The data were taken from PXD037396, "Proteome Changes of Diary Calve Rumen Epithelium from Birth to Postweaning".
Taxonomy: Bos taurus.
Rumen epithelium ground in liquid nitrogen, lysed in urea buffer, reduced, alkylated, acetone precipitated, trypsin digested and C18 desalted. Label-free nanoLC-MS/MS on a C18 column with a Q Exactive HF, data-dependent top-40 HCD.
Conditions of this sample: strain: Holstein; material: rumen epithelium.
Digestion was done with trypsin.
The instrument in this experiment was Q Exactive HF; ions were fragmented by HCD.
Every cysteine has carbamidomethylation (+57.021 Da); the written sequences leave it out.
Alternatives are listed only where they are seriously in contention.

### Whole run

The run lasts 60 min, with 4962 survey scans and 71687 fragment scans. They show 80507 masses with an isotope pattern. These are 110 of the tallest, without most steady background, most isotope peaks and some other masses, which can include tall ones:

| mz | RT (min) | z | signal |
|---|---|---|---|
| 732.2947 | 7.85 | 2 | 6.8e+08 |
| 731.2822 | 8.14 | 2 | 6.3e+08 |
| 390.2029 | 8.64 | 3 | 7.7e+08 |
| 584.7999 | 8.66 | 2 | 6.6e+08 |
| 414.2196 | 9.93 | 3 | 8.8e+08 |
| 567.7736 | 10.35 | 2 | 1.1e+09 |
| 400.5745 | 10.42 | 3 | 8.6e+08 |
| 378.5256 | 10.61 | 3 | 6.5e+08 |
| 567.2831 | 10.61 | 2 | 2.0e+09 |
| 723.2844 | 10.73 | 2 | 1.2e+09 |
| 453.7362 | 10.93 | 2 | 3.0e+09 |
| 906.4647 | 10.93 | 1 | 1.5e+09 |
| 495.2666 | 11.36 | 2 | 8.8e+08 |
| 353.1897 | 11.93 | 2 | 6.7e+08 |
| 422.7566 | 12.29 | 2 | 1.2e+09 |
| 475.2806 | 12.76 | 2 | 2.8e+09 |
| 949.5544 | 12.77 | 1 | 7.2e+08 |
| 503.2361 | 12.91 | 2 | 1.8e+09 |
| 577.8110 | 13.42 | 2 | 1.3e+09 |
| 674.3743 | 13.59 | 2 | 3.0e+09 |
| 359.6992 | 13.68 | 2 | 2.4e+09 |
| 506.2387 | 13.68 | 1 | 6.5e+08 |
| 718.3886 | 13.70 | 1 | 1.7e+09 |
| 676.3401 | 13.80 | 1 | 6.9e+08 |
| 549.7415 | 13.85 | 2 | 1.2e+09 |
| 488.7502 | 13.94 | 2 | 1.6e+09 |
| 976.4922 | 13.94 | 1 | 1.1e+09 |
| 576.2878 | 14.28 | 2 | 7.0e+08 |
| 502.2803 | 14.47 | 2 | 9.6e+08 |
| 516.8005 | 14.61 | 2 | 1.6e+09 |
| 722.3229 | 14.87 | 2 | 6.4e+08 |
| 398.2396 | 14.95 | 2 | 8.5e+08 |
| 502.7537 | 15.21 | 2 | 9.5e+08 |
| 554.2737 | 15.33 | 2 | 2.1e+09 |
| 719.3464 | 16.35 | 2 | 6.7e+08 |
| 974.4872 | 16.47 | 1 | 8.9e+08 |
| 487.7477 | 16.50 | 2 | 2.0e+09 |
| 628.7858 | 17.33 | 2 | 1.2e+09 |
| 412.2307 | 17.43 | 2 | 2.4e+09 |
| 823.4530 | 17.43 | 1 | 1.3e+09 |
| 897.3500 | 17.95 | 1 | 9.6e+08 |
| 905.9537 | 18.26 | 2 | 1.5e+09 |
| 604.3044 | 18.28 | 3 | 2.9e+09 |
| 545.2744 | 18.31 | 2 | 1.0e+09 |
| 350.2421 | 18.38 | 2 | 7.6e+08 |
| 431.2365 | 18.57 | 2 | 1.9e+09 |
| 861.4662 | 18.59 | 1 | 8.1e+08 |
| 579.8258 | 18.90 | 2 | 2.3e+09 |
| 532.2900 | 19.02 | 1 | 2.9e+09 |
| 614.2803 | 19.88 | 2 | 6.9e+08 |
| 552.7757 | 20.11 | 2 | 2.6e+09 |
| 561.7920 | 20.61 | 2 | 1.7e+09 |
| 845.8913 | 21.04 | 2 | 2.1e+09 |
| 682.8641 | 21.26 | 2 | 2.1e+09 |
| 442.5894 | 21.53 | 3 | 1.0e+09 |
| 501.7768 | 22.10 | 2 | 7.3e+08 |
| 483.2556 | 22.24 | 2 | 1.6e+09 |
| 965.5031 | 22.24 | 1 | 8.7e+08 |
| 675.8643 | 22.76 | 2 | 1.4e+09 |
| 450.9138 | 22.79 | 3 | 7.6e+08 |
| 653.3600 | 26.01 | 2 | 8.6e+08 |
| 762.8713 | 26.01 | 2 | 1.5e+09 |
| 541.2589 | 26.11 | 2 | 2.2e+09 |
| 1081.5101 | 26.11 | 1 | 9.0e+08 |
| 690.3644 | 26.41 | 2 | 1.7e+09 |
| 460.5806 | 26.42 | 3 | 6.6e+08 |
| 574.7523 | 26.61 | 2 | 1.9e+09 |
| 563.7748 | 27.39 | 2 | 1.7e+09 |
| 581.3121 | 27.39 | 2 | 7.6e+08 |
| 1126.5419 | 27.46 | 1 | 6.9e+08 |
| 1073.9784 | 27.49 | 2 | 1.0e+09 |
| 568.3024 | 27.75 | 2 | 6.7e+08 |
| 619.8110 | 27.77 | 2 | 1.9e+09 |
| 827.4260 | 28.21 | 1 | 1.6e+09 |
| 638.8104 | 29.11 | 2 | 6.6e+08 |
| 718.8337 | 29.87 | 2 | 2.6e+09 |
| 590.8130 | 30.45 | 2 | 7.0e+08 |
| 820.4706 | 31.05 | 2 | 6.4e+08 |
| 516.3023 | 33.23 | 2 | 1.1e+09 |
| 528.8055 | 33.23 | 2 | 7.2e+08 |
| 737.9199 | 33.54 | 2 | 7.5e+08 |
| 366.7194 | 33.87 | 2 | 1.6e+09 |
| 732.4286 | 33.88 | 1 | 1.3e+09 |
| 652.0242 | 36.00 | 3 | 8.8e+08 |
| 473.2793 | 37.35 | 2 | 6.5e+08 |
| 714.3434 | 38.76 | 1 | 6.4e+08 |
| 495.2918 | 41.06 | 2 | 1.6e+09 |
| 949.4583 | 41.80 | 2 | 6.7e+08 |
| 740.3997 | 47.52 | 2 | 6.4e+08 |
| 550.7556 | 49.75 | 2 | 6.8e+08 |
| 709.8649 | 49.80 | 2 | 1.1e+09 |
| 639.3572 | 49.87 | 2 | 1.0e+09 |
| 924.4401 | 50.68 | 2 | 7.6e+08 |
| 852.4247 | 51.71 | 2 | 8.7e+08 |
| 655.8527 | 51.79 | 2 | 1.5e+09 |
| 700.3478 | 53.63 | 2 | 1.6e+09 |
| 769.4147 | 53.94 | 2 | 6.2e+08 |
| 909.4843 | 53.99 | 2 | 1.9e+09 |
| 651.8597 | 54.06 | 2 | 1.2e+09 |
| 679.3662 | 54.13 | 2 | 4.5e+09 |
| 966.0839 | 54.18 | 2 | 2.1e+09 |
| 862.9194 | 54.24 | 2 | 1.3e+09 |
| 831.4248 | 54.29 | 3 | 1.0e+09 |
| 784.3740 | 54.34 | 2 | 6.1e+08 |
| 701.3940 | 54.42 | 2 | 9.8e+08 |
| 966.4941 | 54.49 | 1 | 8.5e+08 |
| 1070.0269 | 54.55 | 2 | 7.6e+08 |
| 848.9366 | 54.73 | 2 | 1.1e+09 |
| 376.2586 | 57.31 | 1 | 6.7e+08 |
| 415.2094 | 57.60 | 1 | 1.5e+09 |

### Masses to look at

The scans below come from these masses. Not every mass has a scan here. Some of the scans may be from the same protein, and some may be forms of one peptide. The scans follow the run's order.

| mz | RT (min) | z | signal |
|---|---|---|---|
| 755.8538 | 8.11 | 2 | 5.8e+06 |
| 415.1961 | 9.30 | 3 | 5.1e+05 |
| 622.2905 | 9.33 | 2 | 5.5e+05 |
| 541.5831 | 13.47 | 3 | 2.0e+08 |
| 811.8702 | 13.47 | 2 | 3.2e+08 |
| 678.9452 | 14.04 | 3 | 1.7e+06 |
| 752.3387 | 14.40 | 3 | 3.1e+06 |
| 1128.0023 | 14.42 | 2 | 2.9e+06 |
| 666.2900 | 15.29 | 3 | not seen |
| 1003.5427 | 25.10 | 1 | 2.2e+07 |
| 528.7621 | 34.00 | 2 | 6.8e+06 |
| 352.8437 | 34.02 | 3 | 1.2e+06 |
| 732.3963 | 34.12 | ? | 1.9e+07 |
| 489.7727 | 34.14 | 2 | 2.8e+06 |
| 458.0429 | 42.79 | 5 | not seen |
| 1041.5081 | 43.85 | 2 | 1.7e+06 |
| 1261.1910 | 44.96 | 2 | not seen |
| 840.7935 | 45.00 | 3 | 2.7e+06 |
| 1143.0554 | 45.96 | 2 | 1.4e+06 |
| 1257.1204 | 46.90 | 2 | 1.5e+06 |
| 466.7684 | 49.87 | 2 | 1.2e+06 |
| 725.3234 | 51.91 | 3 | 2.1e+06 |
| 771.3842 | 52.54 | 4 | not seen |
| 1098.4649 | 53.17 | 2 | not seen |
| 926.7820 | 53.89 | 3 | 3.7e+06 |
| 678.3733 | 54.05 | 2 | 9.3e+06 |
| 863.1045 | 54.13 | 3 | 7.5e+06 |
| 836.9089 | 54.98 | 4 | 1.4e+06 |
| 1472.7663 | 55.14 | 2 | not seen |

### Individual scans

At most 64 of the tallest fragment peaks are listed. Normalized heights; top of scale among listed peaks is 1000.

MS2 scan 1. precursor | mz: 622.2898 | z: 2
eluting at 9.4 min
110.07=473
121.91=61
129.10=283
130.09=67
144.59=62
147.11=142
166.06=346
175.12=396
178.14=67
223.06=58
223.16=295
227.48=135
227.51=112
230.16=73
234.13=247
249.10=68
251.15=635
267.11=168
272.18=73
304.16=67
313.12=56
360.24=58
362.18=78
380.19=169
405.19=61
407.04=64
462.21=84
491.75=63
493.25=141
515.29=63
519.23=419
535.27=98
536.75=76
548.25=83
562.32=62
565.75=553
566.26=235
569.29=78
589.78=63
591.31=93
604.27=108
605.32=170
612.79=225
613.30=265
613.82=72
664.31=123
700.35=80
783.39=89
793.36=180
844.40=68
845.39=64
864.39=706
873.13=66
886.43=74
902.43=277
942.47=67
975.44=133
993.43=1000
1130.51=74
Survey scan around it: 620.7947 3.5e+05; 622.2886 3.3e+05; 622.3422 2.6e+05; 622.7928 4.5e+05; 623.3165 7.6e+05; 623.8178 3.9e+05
Hits:
* LHEAEEMQTR [0.99]
Annotation: 110.07: immonium H, 175.12: y1, 223.16: a2, 251.15: b2, 267.11: int. HE, 362.18: b3-18, 380.19: b3, 535.27: y4, 565.75: y9(2+), 664.31: y5, 793.36: y6, 864.39: y7, 975.44: y8-18, 993.43: y8, 1130.51: y9

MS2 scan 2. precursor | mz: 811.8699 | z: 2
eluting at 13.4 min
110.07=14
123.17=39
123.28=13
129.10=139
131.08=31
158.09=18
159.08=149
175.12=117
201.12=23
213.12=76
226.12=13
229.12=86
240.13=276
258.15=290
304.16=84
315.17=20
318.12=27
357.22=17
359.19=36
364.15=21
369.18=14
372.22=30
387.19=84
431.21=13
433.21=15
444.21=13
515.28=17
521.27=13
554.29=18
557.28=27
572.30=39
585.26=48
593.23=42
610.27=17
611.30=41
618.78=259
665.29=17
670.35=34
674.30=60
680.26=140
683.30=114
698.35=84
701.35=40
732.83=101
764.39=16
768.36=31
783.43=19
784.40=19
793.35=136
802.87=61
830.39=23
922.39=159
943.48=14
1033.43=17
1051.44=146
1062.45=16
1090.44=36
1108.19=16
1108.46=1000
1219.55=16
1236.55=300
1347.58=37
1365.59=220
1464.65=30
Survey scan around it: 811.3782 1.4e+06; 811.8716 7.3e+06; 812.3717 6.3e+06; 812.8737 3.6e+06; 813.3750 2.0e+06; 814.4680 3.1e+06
Hits:
* SAVEKGEELSCEER [0.99]
Annotation: 131.08: a2, 158.09: y1-17, 159.08: b2, 175.12: y1, 201.12: int. LS, 229.12: int. VE, 240.13: b3-18, 258.15: b3, 304.16: y2, 315.17: int. EKG, 357.22: int. VEK, 359.19: a4, 369.18: b4-18, 387.19: b4, 433.21: y3, 444.21: int. EKGE, 515.28: b5, 554.29: b6-18, 572.30: b6, 593.23: y4, 610.27: y10-17(2+), 618.78: y10(2+), 674.30: y11-18(2+), 680.26: y5, 683.30: y11(2+), 701.35: b7, 732.83: y12(2+), 768.36: y13(2+), 793.35: y6, 802.87: precursor-18(2+), 830.39: b8, 922.39: y7, 943.48: b9, 1033.43: y8-18, 1051.44: y8, 1090.44: y9-18, 1108.46: y9, 1236.55: y10, 1347.58: y11-18, 1365.59: y11, 1464.65: y12

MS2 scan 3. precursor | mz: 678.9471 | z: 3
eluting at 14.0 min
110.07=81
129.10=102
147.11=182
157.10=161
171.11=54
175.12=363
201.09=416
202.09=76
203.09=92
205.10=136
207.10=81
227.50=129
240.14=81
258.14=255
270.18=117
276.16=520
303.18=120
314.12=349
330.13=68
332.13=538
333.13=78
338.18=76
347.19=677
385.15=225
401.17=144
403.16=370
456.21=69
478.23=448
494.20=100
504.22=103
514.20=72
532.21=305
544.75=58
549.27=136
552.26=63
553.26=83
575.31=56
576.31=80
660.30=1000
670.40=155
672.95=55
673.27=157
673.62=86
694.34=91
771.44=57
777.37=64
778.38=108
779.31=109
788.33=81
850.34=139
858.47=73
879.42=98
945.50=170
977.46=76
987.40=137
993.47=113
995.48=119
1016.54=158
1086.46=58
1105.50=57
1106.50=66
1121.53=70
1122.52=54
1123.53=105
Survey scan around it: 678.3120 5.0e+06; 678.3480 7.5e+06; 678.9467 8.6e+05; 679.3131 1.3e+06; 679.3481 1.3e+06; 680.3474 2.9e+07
Hits:
* SNEESSEEKGPEVQEYR with a calcium ion in place of two protons (+37.947 Da); the site is not settled [0.40]
Annotation: 175.12: y1, 202.09: b2, 338.18: y2, 672.95: precursor-18(3+), 673.27: precursor-17(3+), 694.34: y5, 779.31: y13-18(2+), 788.33: y13(2+), 977.46: y8

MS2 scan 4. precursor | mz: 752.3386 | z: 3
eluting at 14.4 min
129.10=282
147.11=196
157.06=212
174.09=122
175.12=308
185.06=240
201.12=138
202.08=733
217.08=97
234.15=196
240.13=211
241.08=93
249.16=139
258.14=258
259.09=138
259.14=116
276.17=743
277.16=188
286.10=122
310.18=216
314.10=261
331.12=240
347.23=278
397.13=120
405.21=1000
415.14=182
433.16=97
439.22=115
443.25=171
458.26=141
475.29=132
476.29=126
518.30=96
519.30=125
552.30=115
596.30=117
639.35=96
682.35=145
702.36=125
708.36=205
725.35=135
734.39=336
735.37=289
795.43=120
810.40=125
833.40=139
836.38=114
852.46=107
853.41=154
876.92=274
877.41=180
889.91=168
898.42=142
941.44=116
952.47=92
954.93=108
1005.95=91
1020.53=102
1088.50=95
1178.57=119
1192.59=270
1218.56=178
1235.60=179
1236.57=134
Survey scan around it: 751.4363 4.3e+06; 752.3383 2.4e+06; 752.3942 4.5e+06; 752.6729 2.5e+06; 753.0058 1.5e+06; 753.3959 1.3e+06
Hits:
* SNEESSEEKGPEVQEYR[+0.9840]EK [0.85]
Annotation: 129.10: y1-18, 147.11: y1, 174.09: a2, 185.06: b2-17, 202.08: b2, 258.14: y2-18, 314.10: b3-17, 331.12: b3, 433.16: int. EESS, 596.30: y4, 682.35: y11(2+), 725.35: y5, 836.38: y6-17, 853.41: y6, 889.91: y15-17(2+), 898.42: y15(2+), 952.47: y7, 1178.57: y9, 1218.56: y10-17, 1235.60: y10

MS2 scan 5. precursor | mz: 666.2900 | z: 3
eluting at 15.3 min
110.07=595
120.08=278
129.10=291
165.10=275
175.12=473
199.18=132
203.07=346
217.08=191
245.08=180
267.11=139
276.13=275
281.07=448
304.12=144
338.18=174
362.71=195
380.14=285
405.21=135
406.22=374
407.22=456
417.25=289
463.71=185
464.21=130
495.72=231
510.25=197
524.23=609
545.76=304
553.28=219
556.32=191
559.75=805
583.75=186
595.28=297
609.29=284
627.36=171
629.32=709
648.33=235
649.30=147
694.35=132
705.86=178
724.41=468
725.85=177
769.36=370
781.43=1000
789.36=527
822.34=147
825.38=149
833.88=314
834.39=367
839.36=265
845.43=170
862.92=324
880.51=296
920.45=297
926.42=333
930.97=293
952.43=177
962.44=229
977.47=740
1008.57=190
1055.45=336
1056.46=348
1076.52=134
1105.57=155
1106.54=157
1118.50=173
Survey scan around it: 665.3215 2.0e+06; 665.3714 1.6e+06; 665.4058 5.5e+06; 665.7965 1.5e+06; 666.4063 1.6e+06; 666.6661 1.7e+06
Compared with scan 4, this peptide measures about 258.15 Da lighter. Shifted by that mass, divided by the ion's charge: scan 4's y10 to 977.47 (y8 here), y11(2+) to 553.28 (y9(2+) here), y15(2+) to 769.36 (y13(2+) here).
Hits:
* SNEESSEEKGPEVQEYR [0.90]
Annotation: 175.12: y1, 338.18: y2, 553.28: y9(2+), 595.28: y4, 609.29: y10-17(2+), 694.35: y5, 725.85: y12(2+), 769.36: y13(2+), 833.88: y14(2+), 834.39: y14(2+)+i, 920.45: y7, 977.47: y8, 1105.57: y9
Further peaks fit a co-eluting peptide: FQEHCPDLER (2+, m/z 665.80): 417.25: y3, 629.32: y5, 789.36: y6, 926.42: y7, 1055.45: y8

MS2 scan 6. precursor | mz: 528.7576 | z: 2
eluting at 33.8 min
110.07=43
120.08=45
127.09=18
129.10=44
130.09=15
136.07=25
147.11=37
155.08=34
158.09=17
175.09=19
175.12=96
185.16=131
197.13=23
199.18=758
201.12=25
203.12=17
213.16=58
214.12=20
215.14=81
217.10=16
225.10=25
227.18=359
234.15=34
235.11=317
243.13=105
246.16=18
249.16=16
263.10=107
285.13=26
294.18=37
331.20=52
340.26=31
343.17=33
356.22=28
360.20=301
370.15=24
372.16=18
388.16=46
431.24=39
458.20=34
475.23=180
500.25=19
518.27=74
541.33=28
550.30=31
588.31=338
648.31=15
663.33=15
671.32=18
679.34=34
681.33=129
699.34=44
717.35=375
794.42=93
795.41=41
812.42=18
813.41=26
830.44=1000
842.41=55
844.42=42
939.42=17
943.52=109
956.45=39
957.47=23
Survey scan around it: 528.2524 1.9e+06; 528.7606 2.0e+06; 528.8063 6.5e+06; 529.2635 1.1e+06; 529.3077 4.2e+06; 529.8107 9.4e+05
Hits:
* DFLYSHFK [0.90]
Annotation: 110.07: immonium H, 120.08: immonium F, 129.10: y1-18, 130.09: y1-17, 136.07: immonium Y, 147.11: y1, 235.11: a2, 263.10: b2, 294.18: y2, 431.24: y3, 518.27: y4, 663.33: y5-18, 681.33: y5, 794.42: y6
Further peaks fit a co-eluting peptide: IILEIDNAR (2+, m/z 528.81): 175.12: y1, 227.18: b2, 246.16: y2, 340.26: b3, 360.20: y3, 475.23: y4, 588.31: y5, 717.35: y6, 830.44: y7, 943.52: y8

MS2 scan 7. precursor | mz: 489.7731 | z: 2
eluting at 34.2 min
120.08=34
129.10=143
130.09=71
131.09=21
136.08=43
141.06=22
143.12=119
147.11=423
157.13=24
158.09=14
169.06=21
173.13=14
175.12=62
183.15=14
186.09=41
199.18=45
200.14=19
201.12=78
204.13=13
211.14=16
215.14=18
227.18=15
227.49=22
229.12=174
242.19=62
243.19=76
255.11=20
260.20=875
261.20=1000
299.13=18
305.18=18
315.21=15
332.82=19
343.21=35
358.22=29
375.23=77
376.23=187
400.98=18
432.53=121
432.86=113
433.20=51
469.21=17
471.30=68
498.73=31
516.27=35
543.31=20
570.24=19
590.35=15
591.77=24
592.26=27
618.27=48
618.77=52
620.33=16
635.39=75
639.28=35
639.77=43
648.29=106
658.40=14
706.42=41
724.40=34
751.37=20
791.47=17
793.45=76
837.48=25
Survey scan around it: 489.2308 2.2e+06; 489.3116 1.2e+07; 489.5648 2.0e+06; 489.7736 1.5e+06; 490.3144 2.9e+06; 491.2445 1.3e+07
Hits:
* ANSAFLSLR [0.90]
Annotation: 120.08: immonium F, 158.09: a2, 169.06: b2-17, 175.12: y1, 186.09: b2, 255.11: b3-18, 635.39: y5, 706.42: y6, 793.45: y7

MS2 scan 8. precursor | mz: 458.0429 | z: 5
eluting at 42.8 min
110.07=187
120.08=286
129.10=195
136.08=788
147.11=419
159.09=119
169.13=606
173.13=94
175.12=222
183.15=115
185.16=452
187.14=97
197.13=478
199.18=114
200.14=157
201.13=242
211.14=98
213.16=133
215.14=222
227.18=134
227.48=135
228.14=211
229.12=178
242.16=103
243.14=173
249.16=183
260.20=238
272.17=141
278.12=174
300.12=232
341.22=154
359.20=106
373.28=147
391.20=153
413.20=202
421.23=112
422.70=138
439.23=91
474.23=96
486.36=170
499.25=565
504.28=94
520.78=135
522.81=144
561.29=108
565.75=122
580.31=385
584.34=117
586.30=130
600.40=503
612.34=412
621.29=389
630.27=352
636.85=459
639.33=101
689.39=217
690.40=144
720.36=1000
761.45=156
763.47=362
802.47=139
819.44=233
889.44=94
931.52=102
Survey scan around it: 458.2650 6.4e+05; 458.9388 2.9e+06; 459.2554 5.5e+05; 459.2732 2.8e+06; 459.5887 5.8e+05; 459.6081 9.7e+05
Hits:
* HSITFLCGDGGPLAVAAVVHHK [0.90]
Annotation: 110.07: immonium H, 120.08: immonium F, 129.10: y1-18, 147.11: y1, 421.23: y3, 439.23: b4, 586.30: b5, 690.40: y6, 761.45: y7
Further peaks fit a co-eluting peptide: KAPSDLYNIILK (3+, m/z 458.94): 200.14: b2, 260.20: y2, 373.28: y3, 499.25: b5, 612.34: b6, 763.47: y6, 889.44: b8

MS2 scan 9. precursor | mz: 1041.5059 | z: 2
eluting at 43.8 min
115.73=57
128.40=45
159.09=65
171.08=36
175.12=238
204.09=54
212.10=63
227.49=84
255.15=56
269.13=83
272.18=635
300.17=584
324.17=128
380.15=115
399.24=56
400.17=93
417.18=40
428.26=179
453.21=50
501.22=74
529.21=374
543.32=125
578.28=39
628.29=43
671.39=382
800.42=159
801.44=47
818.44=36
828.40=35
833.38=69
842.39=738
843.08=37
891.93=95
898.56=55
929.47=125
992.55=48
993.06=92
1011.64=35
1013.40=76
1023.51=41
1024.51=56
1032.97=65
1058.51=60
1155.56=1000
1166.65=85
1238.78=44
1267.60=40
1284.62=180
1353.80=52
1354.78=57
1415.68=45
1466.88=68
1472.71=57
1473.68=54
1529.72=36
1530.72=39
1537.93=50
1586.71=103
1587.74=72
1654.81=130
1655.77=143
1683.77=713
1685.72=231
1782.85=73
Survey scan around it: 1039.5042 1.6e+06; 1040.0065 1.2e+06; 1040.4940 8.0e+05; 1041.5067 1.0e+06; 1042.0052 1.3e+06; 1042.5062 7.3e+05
Hits:
* WIVPGGGMEPEEEPGTAAVR [0.99]
Annotation: 159.09: immonium W, 175.12: y1, 212.10: int. PGG, 269.13: int. PGGG, 272.18: a2, 300.17: b2, 399.24: b3, 400.17: int. PGGGM, 529.21: int. PGGGME, 578.28: y11(2+), 671.39: y7, 800.42: y8, 833.38: y17-18(2+), 842.39: y17(2+), 891.93: y18(2+), 929.47: y9, 1032.97: precursor-17(2+), 1058.51: y10, 1155.56: y11, 1267.60: y12-17, 1284.62: y12, 1415.68: y13, 1586.71: y16, 1683.77: y17, 1782.85: y18

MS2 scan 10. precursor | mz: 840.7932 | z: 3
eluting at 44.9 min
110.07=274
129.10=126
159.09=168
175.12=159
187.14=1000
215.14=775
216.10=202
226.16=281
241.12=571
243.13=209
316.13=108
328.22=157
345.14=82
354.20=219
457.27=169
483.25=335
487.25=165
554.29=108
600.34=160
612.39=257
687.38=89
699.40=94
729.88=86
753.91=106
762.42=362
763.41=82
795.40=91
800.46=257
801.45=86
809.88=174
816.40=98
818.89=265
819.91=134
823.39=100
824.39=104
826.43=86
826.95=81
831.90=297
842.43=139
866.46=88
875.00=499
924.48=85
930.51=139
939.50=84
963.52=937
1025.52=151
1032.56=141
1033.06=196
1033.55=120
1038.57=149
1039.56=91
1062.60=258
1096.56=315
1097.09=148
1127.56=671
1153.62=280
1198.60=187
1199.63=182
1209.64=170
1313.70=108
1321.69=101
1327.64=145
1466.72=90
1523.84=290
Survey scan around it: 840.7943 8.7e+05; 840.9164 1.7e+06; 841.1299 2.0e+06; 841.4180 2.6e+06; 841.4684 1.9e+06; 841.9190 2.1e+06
Hits:
* TILEWEPKPINHVYTVQISPR [0.99]
Annotation: 110.07: immonium H, 159.09: immonium W, 175.12: y1, 187.14: a2, 215.14: b2, 226.16: int. PK, 243.13: int. LE, 328.22: b3, 457.27: b4, 600.34: y5, 753.91: y13-17(2+), 762.42: y13(2+), 800.46: y7, 875.00: y15(2+), 930.51: y16-18(2+), 963.52: y8, 1032.56: y17(2+), 1033.06: y17(2+)+i, 1062.60: y9, 1097.09: y18(2+), 1153.62: y19(2+), 1313.70: y11, 1523.84: y13

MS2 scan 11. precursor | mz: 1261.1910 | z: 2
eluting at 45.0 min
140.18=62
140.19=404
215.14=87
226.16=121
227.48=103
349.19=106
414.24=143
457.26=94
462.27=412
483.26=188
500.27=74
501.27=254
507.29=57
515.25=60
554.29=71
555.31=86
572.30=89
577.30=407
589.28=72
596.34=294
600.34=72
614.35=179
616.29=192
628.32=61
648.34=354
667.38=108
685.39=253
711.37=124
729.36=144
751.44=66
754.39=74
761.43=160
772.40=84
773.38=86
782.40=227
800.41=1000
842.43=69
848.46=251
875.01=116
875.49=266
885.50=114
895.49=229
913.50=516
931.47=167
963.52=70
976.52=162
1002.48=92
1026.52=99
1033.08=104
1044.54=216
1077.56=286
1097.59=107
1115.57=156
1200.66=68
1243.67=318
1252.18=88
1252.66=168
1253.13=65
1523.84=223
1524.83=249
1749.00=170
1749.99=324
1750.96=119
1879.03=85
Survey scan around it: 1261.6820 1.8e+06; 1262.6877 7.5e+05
Hits:
* TILEWEPKPINHVYTVQISPR as its M+1 isotope [0.35]
* TILEWEPKPIN[+0.9840]HVYTVQISPR [0.15]
Either deamidation, or the instrument picked a heavier isotope.
Annotation (first sequence): 215.14: b2, 457.26: b4, 600.34: y5, 648.34: y11-18(2+), 754.39: b6-18, 772.40: b6, 875.01: y15(2+), 963.52: y8, 1077.56: b9-17, 1252.18: precursor-17(2+), 1523.84: y13, 1524.83: y13+i, 1749.00: y15

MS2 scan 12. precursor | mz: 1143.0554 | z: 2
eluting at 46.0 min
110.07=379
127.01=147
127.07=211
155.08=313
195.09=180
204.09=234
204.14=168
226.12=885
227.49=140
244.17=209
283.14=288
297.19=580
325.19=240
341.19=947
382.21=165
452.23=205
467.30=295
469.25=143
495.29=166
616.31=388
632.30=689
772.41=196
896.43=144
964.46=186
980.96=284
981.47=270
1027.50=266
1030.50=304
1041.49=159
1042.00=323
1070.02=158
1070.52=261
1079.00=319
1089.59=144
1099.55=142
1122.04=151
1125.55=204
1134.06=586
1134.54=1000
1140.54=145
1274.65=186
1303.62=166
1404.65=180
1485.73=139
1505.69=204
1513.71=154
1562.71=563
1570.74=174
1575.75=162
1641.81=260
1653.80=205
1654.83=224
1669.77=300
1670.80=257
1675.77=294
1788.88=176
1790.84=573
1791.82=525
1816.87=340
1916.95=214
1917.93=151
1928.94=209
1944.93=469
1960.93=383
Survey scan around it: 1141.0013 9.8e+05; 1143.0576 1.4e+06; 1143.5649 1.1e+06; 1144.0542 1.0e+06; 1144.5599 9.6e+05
Hits: none found

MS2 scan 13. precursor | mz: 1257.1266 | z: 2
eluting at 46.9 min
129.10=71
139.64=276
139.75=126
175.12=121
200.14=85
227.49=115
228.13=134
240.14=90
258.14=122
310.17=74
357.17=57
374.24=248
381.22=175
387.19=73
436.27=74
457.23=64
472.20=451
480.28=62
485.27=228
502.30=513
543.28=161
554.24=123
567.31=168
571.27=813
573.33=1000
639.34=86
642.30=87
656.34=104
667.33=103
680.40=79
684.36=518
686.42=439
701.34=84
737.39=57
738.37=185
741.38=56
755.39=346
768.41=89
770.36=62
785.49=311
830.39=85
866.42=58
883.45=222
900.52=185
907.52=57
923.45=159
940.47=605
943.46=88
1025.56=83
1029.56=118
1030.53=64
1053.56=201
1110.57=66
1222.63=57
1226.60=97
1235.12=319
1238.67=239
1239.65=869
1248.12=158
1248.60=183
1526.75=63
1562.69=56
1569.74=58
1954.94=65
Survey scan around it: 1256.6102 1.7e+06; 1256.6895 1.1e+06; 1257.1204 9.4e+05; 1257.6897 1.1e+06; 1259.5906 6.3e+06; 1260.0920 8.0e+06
Hits:
* SAVEKGEELSCEERNLLSVAYK as its M+2 isotope [0.85]
Annotation: 129.10: y1-18, 240.14: b3-18, 258.14: b3, 310.17: y2, 381.22: y3, 387.19: b4, 480.28: y4, 567.31: y5, 680.40: y6, 701.34: b7, 741.38: y12(2+), 830.39: b8, 907.52: y8, 943.46: b9, 1030.53: b10

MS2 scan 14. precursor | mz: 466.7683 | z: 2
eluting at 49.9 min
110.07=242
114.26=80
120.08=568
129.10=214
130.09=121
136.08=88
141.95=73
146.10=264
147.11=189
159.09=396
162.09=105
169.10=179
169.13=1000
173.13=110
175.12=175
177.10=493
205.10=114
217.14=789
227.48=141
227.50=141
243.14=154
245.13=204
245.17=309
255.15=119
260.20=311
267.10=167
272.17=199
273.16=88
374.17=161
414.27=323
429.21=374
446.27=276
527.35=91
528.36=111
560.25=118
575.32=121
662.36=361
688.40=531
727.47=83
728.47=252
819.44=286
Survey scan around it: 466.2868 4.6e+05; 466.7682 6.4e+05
Hits:
* LMLEWIK [0.99]
Annotation: 129.10: y1-18, 130.09: y1-17, 147.11: y1, 159.09: immonium W, 217.14: a2, 245.13: b2, 260.20: y2, 374.17: int. MLE, 429.21: int. LEW, 446.27: y3, 560.25: int. MLEW, 575.32: y4, 688.40: y5, 819.44: y6

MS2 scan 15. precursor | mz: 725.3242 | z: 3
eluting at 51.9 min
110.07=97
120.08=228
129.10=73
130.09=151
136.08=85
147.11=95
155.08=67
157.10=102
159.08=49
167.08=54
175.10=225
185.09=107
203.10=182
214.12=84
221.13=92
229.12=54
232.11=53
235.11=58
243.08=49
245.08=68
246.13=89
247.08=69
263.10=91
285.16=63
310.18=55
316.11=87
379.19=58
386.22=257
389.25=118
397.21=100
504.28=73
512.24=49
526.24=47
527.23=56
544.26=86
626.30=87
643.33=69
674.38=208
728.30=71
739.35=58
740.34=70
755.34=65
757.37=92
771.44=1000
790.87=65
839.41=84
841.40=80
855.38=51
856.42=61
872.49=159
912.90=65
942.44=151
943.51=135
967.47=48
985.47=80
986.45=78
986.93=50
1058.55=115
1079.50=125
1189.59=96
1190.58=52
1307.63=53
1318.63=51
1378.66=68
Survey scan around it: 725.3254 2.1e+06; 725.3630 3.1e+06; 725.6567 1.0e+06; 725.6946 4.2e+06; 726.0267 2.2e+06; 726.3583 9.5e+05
Hits:
* TTFDEAMADLHTLSEDSYK [0.99]
Annotation: 110.07: immonium H, 120.08: immonium F, 129.10: y1-18, 130.09: y1-17, 136.08: immonium Y, 147.11: y1, 175.10: a2, 185.09: b2-18, 203.10: b2, 310.18: y2, 316.11: int. DEA, 397.21: y3, 512.24: y4, 728.30: y6, 755.34: y13(2+), 790.87: y14(2+), 841.40: y7, 855.38: y15(2+), 912.90: y16(2+), 942.44: y8, 986.45: y17(2+), 1079.50: y9, 1307.63: y11, 1378.66: y12

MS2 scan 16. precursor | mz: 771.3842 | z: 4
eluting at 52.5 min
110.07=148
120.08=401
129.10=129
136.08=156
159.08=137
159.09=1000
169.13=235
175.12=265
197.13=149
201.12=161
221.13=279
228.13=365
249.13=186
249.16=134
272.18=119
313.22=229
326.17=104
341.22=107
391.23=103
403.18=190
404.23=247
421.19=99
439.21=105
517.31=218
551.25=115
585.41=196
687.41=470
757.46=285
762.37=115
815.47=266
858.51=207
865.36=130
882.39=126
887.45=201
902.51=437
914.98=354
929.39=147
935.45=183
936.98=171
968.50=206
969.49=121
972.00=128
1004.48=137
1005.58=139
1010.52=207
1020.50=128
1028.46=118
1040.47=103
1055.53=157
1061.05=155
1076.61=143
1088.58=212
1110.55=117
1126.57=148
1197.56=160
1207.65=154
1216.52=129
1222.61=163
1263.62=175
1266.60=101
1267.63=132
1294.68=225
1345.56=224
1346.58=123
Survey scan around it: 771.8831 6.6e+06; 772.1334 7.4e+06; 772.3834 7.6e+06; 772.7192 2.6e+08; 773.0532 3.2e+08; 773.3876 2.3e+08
Hits:
* FSWIEVTFEN[+0.9840]PQVQIHASPEHVVMTR [0.40]
* FSWIEVTFENPQVQIHASPEHVVMTR as its M+1 isotope [0.30]
Either deamidation, or the instrument picked a heavier isotope.
Annotation (first sequence): 110.07: immonium H, 120.08: immonium F, 159.09: immonium W, 175.12: y1, 341.22: int. VQI, 403.18: b3-18, 421.19: b3, 762.37: b6, 914.98: y16(2+), 968.50: y8, 1010.52: b8, 1055.53: y9, 1110.55: y19(2+), 1126.57: y10, 1263.62: y11, 1266.60: y22-17(2+)

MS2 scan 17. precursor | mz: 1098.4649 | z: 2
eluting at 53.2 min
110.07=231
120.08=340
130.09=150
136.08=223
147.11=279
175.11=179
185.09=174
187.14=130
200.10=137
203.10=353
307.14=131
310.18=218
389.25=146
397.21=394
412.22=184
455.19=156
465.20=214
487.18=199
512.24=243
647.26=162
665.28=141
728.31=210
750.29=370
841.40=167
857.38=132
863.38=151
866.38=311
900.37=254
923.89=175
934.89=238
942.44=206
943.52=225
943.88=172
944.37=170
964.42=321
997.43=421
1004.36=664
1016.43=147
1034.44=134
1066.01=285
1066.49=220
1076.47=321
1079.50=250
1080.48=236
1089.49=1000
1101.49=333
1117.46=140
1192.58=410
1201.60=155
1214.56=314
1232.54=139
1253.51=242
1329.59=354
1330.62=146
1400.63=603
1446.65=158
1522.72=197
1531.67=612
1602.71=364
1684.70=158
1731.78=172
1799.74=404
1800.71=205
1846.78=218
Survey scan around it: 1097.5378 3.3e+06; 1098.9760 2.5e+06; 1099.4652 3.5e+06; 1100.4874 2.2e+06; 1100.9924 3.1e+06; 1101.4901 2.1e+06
Relative to scan 15, the neutral mass is about 21.96 Da heavier. The peaks in common include that scan's y1, y2, y3, y4, y6, y7, y8 and y9. Shifted by that mass, divided by the ion's charge: that scan's y11 to 1329.59, y12 to 1400.63, y15(2+) to 866.38, y16(2+) to 923.89, y17(2+) to 997.43.
Hits:
* TTFDEAMADLHTLSEDSYK plus a sodium ion in place of a proton (+21.982 Da), site not determined [0.90]
Annotation: 110.07: immonium H, 120.08: immonium F, 130.09: y1-17, 136.08: immonium Y, 147.11: y1, 175.11: a2, 185.09: b2-18, 203.10: b2, 310.18: y2, 397.21: y3, 465.20: b4, 512.24: y4, 647.26: b6-18, 665.28: b6, 728.31: y6, 841.40: y7, 857.38: y15-18(2+), 866.38: y15(2+), 900.37: b16(2+), 923.89: y16(2+), 934.89: b17-18(2+), 942.44: y8, 943.88: b17(2+), 997.43: y17(2+), 1004.36: b9, 1016.43: b18-18(2+), 1079.50: y9, 1117.46: b10, 1192.58: y10, 1329.59: y11, 1400.63: y12, 1531.67: y13, 1602.71: y14, 1684.70: b15, 1799.74: b16, 1846.78: y16

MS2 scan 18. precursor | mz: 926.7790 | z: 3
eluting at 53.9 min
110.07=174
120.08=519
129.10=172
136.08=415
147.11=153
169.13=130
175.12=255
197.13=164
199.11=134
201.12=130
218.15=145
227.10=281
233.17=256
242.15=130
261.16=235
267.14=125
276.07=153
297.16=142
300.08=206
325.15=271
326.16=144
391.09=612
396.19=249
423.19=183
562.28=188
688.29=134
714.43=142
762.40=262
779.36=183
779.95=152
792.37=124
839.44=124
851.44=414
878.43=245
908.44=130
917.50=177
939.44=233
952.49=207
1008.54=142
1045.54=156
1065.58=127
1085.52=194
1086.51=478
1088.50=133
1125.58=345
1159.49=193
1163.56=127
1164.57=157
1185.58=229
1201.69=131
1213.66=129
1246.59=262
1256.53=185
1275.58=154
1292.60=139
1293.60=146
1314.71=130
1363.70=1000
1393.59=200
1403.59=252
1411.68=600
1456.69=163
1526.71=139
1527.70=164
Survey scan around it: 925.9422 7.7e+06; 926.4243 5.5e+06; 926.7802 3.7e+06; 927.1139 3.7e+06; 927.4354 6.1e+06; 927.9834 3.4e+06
Hits:
* GYGLCHGTAGNAYAFLSLYSLTQDAK [0.90]
Annotation: 110.07: immonium H, 120.08: immonium F, 129.10: y1-18, 136.08: immonium Y, 147.11: y1, 201.12: y2-17, 218.15: y2, 562.28: y5, 688.29: b6, 762.40: y7, 908.44: y8-17, 1125.58: y10, 1159.49: b12, 1393.59: b14

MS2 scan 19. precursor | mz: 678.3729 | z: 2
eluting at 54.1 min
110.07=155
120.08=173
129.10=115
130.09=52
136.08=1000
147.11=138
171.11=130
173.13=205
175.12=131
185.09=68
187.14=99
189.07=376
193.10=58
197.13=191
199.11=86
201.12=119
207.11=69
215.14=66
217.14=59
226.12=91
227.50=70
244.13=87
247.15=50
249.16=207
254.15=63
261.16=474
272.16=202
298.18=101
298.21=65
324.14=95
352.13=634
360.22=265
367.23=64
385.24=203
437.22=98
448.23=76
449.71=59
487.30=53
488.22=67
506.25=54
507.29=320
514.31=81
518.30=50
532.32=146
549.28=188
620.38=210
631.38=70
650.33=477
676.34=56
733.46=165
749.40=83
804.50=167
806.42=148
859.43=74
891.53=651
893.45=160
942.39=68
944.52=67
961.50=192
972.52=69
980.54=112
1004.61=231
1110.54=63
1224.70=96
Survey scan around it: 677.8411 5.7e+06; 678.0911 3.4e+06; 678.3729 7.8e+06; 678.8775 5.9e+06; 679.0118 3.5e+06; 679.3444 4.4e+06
Hits:
* MGYISALLFVNK [0.99]
Annotation: 120.08: immonium F, 129.10: y1-18, 130.09: y1-17, 136.08: immonium Y, 147.11: y1, 173.13: int. IS-28, 189.07: b2, 201.12: int. IS, 244.13: y2-17, 247.15: int. FV, 254.15: int. ISA-18, 261.16: y2, 272.16: int. ISA, 298.21: int. ALL, 324.14: a3, 352.13: b3, 360.22: y3, 367.23: y6(2+), 385.24: int. ISAL, 507.29: y4, 620.38: y5, 733.46: y6, 804.50: y7, 891.53: y8, 1004.61: y9, 1224.70: y11

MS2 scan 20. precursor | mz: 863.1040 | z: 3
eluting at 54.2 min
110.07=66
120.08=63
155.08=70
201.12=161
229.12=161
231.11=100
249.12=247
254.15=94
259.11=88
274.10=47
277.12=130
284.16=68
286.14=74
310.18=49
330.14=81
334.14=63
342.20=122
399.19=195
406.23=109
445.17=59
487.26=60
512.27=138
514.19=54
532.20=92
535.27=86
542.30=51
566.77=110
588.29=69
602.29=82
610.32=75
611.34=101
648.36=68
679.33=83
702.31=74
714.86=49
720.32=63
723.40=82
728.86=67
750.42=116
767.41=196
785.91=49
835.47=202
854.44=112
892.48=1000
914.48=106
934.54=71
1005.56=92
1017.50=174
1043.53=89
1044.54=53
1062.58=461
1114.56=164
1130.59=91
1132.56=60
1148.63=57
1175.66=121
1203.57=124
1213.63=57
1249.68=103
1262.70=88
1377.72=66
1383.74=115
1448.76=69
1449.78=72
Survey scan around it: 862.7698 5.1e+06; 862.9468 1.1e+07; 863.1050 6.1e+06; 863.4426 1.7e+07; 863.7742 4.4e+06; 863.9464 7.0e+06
Hits:
* DLLIHWCHGAPGVIYMLTQAYK as its M+1 isotope [0.99]
Annotation: 110.07: immonium H, 201.12: a2, 229.12: b2, 254.15: int. PGV, 310.18: y2, 342.20: b3, 566.77: b9(2+), 602.29: b10(2+), 610.32: y5, 679.33: b12(2+), 723.40: y6, 728.86: b13(2+), 854.44: y7, 1017.50: y8, 1130.59: y9, 1203.57: b10, 1383.74: y12

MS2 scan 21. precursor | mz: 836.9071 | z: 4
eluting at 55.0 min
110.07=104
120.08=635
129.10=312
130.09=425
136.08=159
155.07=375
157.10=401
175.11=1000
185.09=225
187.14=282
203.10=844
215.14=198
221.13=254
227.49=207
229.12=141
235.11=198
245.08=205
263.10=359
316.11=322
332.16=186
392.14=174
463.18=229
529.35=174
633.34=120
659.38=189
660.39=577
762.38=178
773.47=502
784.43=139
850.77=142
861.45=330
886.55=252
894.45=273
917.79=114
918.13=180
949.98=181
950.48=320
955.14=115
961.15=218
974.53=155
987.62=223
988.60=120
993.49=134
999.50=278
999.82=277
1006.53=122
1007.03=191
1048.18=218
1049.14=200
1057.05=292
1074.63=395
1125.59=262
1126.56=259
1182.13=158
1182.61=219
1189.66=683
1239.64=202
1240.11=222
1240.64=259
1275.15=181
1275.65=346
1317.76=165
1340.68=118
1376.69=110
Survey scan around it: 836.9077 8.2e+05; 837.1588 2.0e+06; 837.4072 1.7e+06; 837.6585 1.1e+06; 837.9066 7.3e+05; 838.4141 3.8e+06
Compared with scan 15, the neutral mass is about 1170.65 Da heavier. Recurring here: that scan's b2. Shifted by that mass, divided by the ion's charge: scan 15's y1 to 1317.76 (y11 here), y13(2+) to 1340.68 (y23(2+) here).
Hits:
* TTFDEAMADLHTLSEDSYKDSTLIMQLLR [0.99]
Annotation: 110.07: immonium H, 120.08: immonium F, 136.08: immonium Y, 175.11: a2, 185.09: b2-18, 187.14: int. TL-28, 203.10: b2, 215.14: int. TL, 229.12: int. DL, 235.11: int. FD-28, 245.08: int. DE, 263.10: int. FD, 316.11: int. DEA, 332.16: b3-18, 392.14: int. FDE, 463.18: int. FDEA, 529.35: y4, 659.38: y11(2+), 660.39: y5, 773.47: y6, 784.43: y13(2+), 886.55: y7, 917.79: y24(3+), 949.98: y16(2+), 950.48: y16(2+)+i, 987.62: y8, 1006.53: y17(2+), 1007.03: y17(2+)+i, 1048.18: y27(3+), 1057.05: y18(2+), 1074.63: y9, 1125.59: y19(2+), 1182.13: y20(2+), 1189.66: y10, 1239.64: y21(2+), 1275.15: y22(2+), 1275.65: y22(2+)+i, 1317.76: y11, 1340.68: y23(2+)

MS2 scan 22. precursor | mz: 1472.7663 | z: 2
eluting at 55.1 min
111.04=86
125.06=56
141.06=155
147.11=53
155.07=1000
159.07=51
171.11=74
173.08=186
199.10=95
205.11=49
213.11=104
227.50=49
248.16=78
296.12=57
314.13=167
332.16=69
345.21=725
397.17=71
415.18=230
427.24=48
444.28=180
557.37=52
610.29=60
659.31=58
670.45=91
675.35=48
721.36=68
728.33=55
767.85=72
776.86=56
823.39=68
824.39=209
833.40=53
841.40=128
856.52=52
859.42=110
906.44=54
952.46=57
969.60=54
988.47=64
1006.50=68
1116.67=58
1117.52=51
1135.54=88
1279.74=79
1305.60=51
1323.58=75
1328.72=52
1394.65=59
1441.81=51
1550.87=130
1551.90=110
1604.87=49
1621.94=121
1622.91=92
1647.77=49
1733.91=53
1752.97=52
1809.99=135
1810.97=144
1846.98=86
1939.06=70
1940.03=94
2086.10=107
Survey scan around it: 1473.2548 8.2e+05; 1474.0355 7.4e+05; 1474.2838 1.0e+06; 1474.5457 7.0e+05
Hits:
* TPDTPFSLFEGMAGTIYFLADLLVPTK [0.99]
Annotation: 147.11: y1, 171.11: a2, 248.16: y2, 296.12: b3-18, 314.13: b3, 345.21: y3, 397.17: b4-18, 415.18: b4, 444.28: y4, 557.37: y5, 659.31: b6, 670.45: y6, 721.36: int. PFSLFE, 728.33: b7-18, 841.40: b8-18, 856.52: y8, 859.42: b8, 969.60: y9, 988.47: b9-18, 1006.50: b9, 1116.67: y10, 1117.52: b10-18, 1135.54: b10, 1279.74: y11, 1305.60: b12-18, 1323.58: b12, 1394.65: b13, 1550.87: y14, 1604.87: y15-17, 1621.94: y15, 1647.77: b16-18, 1752.97: y16, 1809.99: y17, 1939.06: y18, 2086.10: y19

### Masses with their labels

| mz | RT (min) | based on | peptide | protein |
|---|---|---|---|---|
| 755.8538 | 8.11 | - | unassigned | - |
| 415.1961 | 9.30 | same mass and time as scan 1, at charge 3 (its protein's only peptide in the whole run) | LHEAEEMQTR | TOR1AIP1 (rests on one peptide) |
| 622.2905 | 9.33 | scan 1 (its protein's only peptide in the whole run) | LHEAEEMQTR | TOR1AIP1 (rests on one peptide) |
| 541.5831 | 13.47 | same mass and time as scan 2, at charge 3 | SAVEKGEELSCEER | SFN |
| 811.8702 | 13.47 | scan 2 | SAVEKGEELSCEER | SFN |
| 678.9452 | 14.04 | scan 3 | SNEESSEEKGPEVQEYR + a calcium ion in place of two protons (+37.947 Da) (site open) (only a guess) | SFN, if the peptide is right |
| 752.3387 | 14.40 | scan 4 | SNEESSEEKGPEVQEYR[+0.9840]EK | SFN |
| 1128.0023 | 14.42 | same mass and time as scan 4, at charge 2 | SNEESSEEKGPEVQEYR[+0.9840]EK | SFN |
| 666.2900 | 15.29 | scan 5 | SNEESSEEKGPEVQEYR | SFN |
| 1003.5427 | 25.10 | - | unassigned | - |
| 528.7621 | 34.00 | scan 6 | DFLYSHFK | LTA4H |
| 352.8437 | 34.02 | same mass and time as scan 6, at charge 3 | DFLYSHFK | LTA4H |
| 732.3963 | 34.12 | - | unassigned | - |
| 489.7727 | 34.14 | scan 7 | ANSAFLSLR | F3 |
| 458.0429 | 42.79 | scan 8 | HSITFLCGDGGPLAVAAVVHHK | LANCL1 |
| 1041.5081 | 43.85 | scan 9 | WIVPGGGMEPEEEPGTAAVR | NUDT3 |
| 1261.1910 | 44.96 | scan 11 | TILEWEPKPINHVYTVQISPR as its M+1 isotope (only a guess) | F3, if the peptide is right |
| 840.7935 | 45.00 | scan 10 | TILEWEPKPINHVYTVQISPR | F3 |
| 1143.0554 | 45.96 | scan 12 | unassigned | - |
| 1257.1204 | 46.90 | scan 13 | SAVEKGEELSCEERNLLSVAYK as its M+2 isotope | SFN |
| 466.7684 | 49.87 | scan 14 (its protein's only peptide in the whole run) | LMLEWIK | SAAL1 (rests on one peptide) |
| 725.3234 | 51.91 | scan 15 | TTFDEAMADLHTLSEDSYK | SFN |
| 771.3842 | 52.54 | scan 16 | FSWIEVTFEN[+0.9840]PQVQIHASPEHVVMTR (only a guess) | ITIH4, if the peptide is right |
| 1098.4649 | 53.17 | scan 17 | TTFDEAMADLHTLSEDSYK plus a sodium ion in place of a proton (+21.982 Da), site not determined | SFN |
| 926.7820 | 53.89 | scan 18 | GYGLCHGTAGNAYAFLSLYSLTQDAK | LANCL1 |
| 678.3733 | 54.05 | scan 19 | MGYISALLFVNK | LANCL1 |
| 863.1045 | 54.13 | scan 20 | DLLIHWCHGAPGVIYMLTQAYK as its M+1 isotope | LANCL1 |
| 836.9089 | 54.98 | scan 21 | TTFDEAMADLHTLSEDSYKDSTLIMQLLR | SFN |
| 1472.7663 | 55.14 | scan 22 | TPDTPFSLFEGMAGTIYFLADLLVPTK | LANCL1 |

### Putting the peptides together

- Scans 2, 4, 5, 13, 15, 17 and 21: 6 peptides of 14-3-3 protein sigma (SFN, Q0VC36). These scans cover residues 28-49, 69-87 and 196-224 of its 248 residues. Scan 3 may belong here too.
- Scans 7 and 10: 2 peptides of Tissue factor (F3, P30931). These scans cover residues 53-73 and 165-173 of its 292 residues. Scan 11 may belong here too.
- Scans 8, 18, 19, 20 and 22: 5 peptides of Glutathione S-transferase LANCL1 (LANCL1, F1MVX2). These scans cover residues 102-123, 156-167, 270-291, 318-343 and 365-391 of its 399 residues.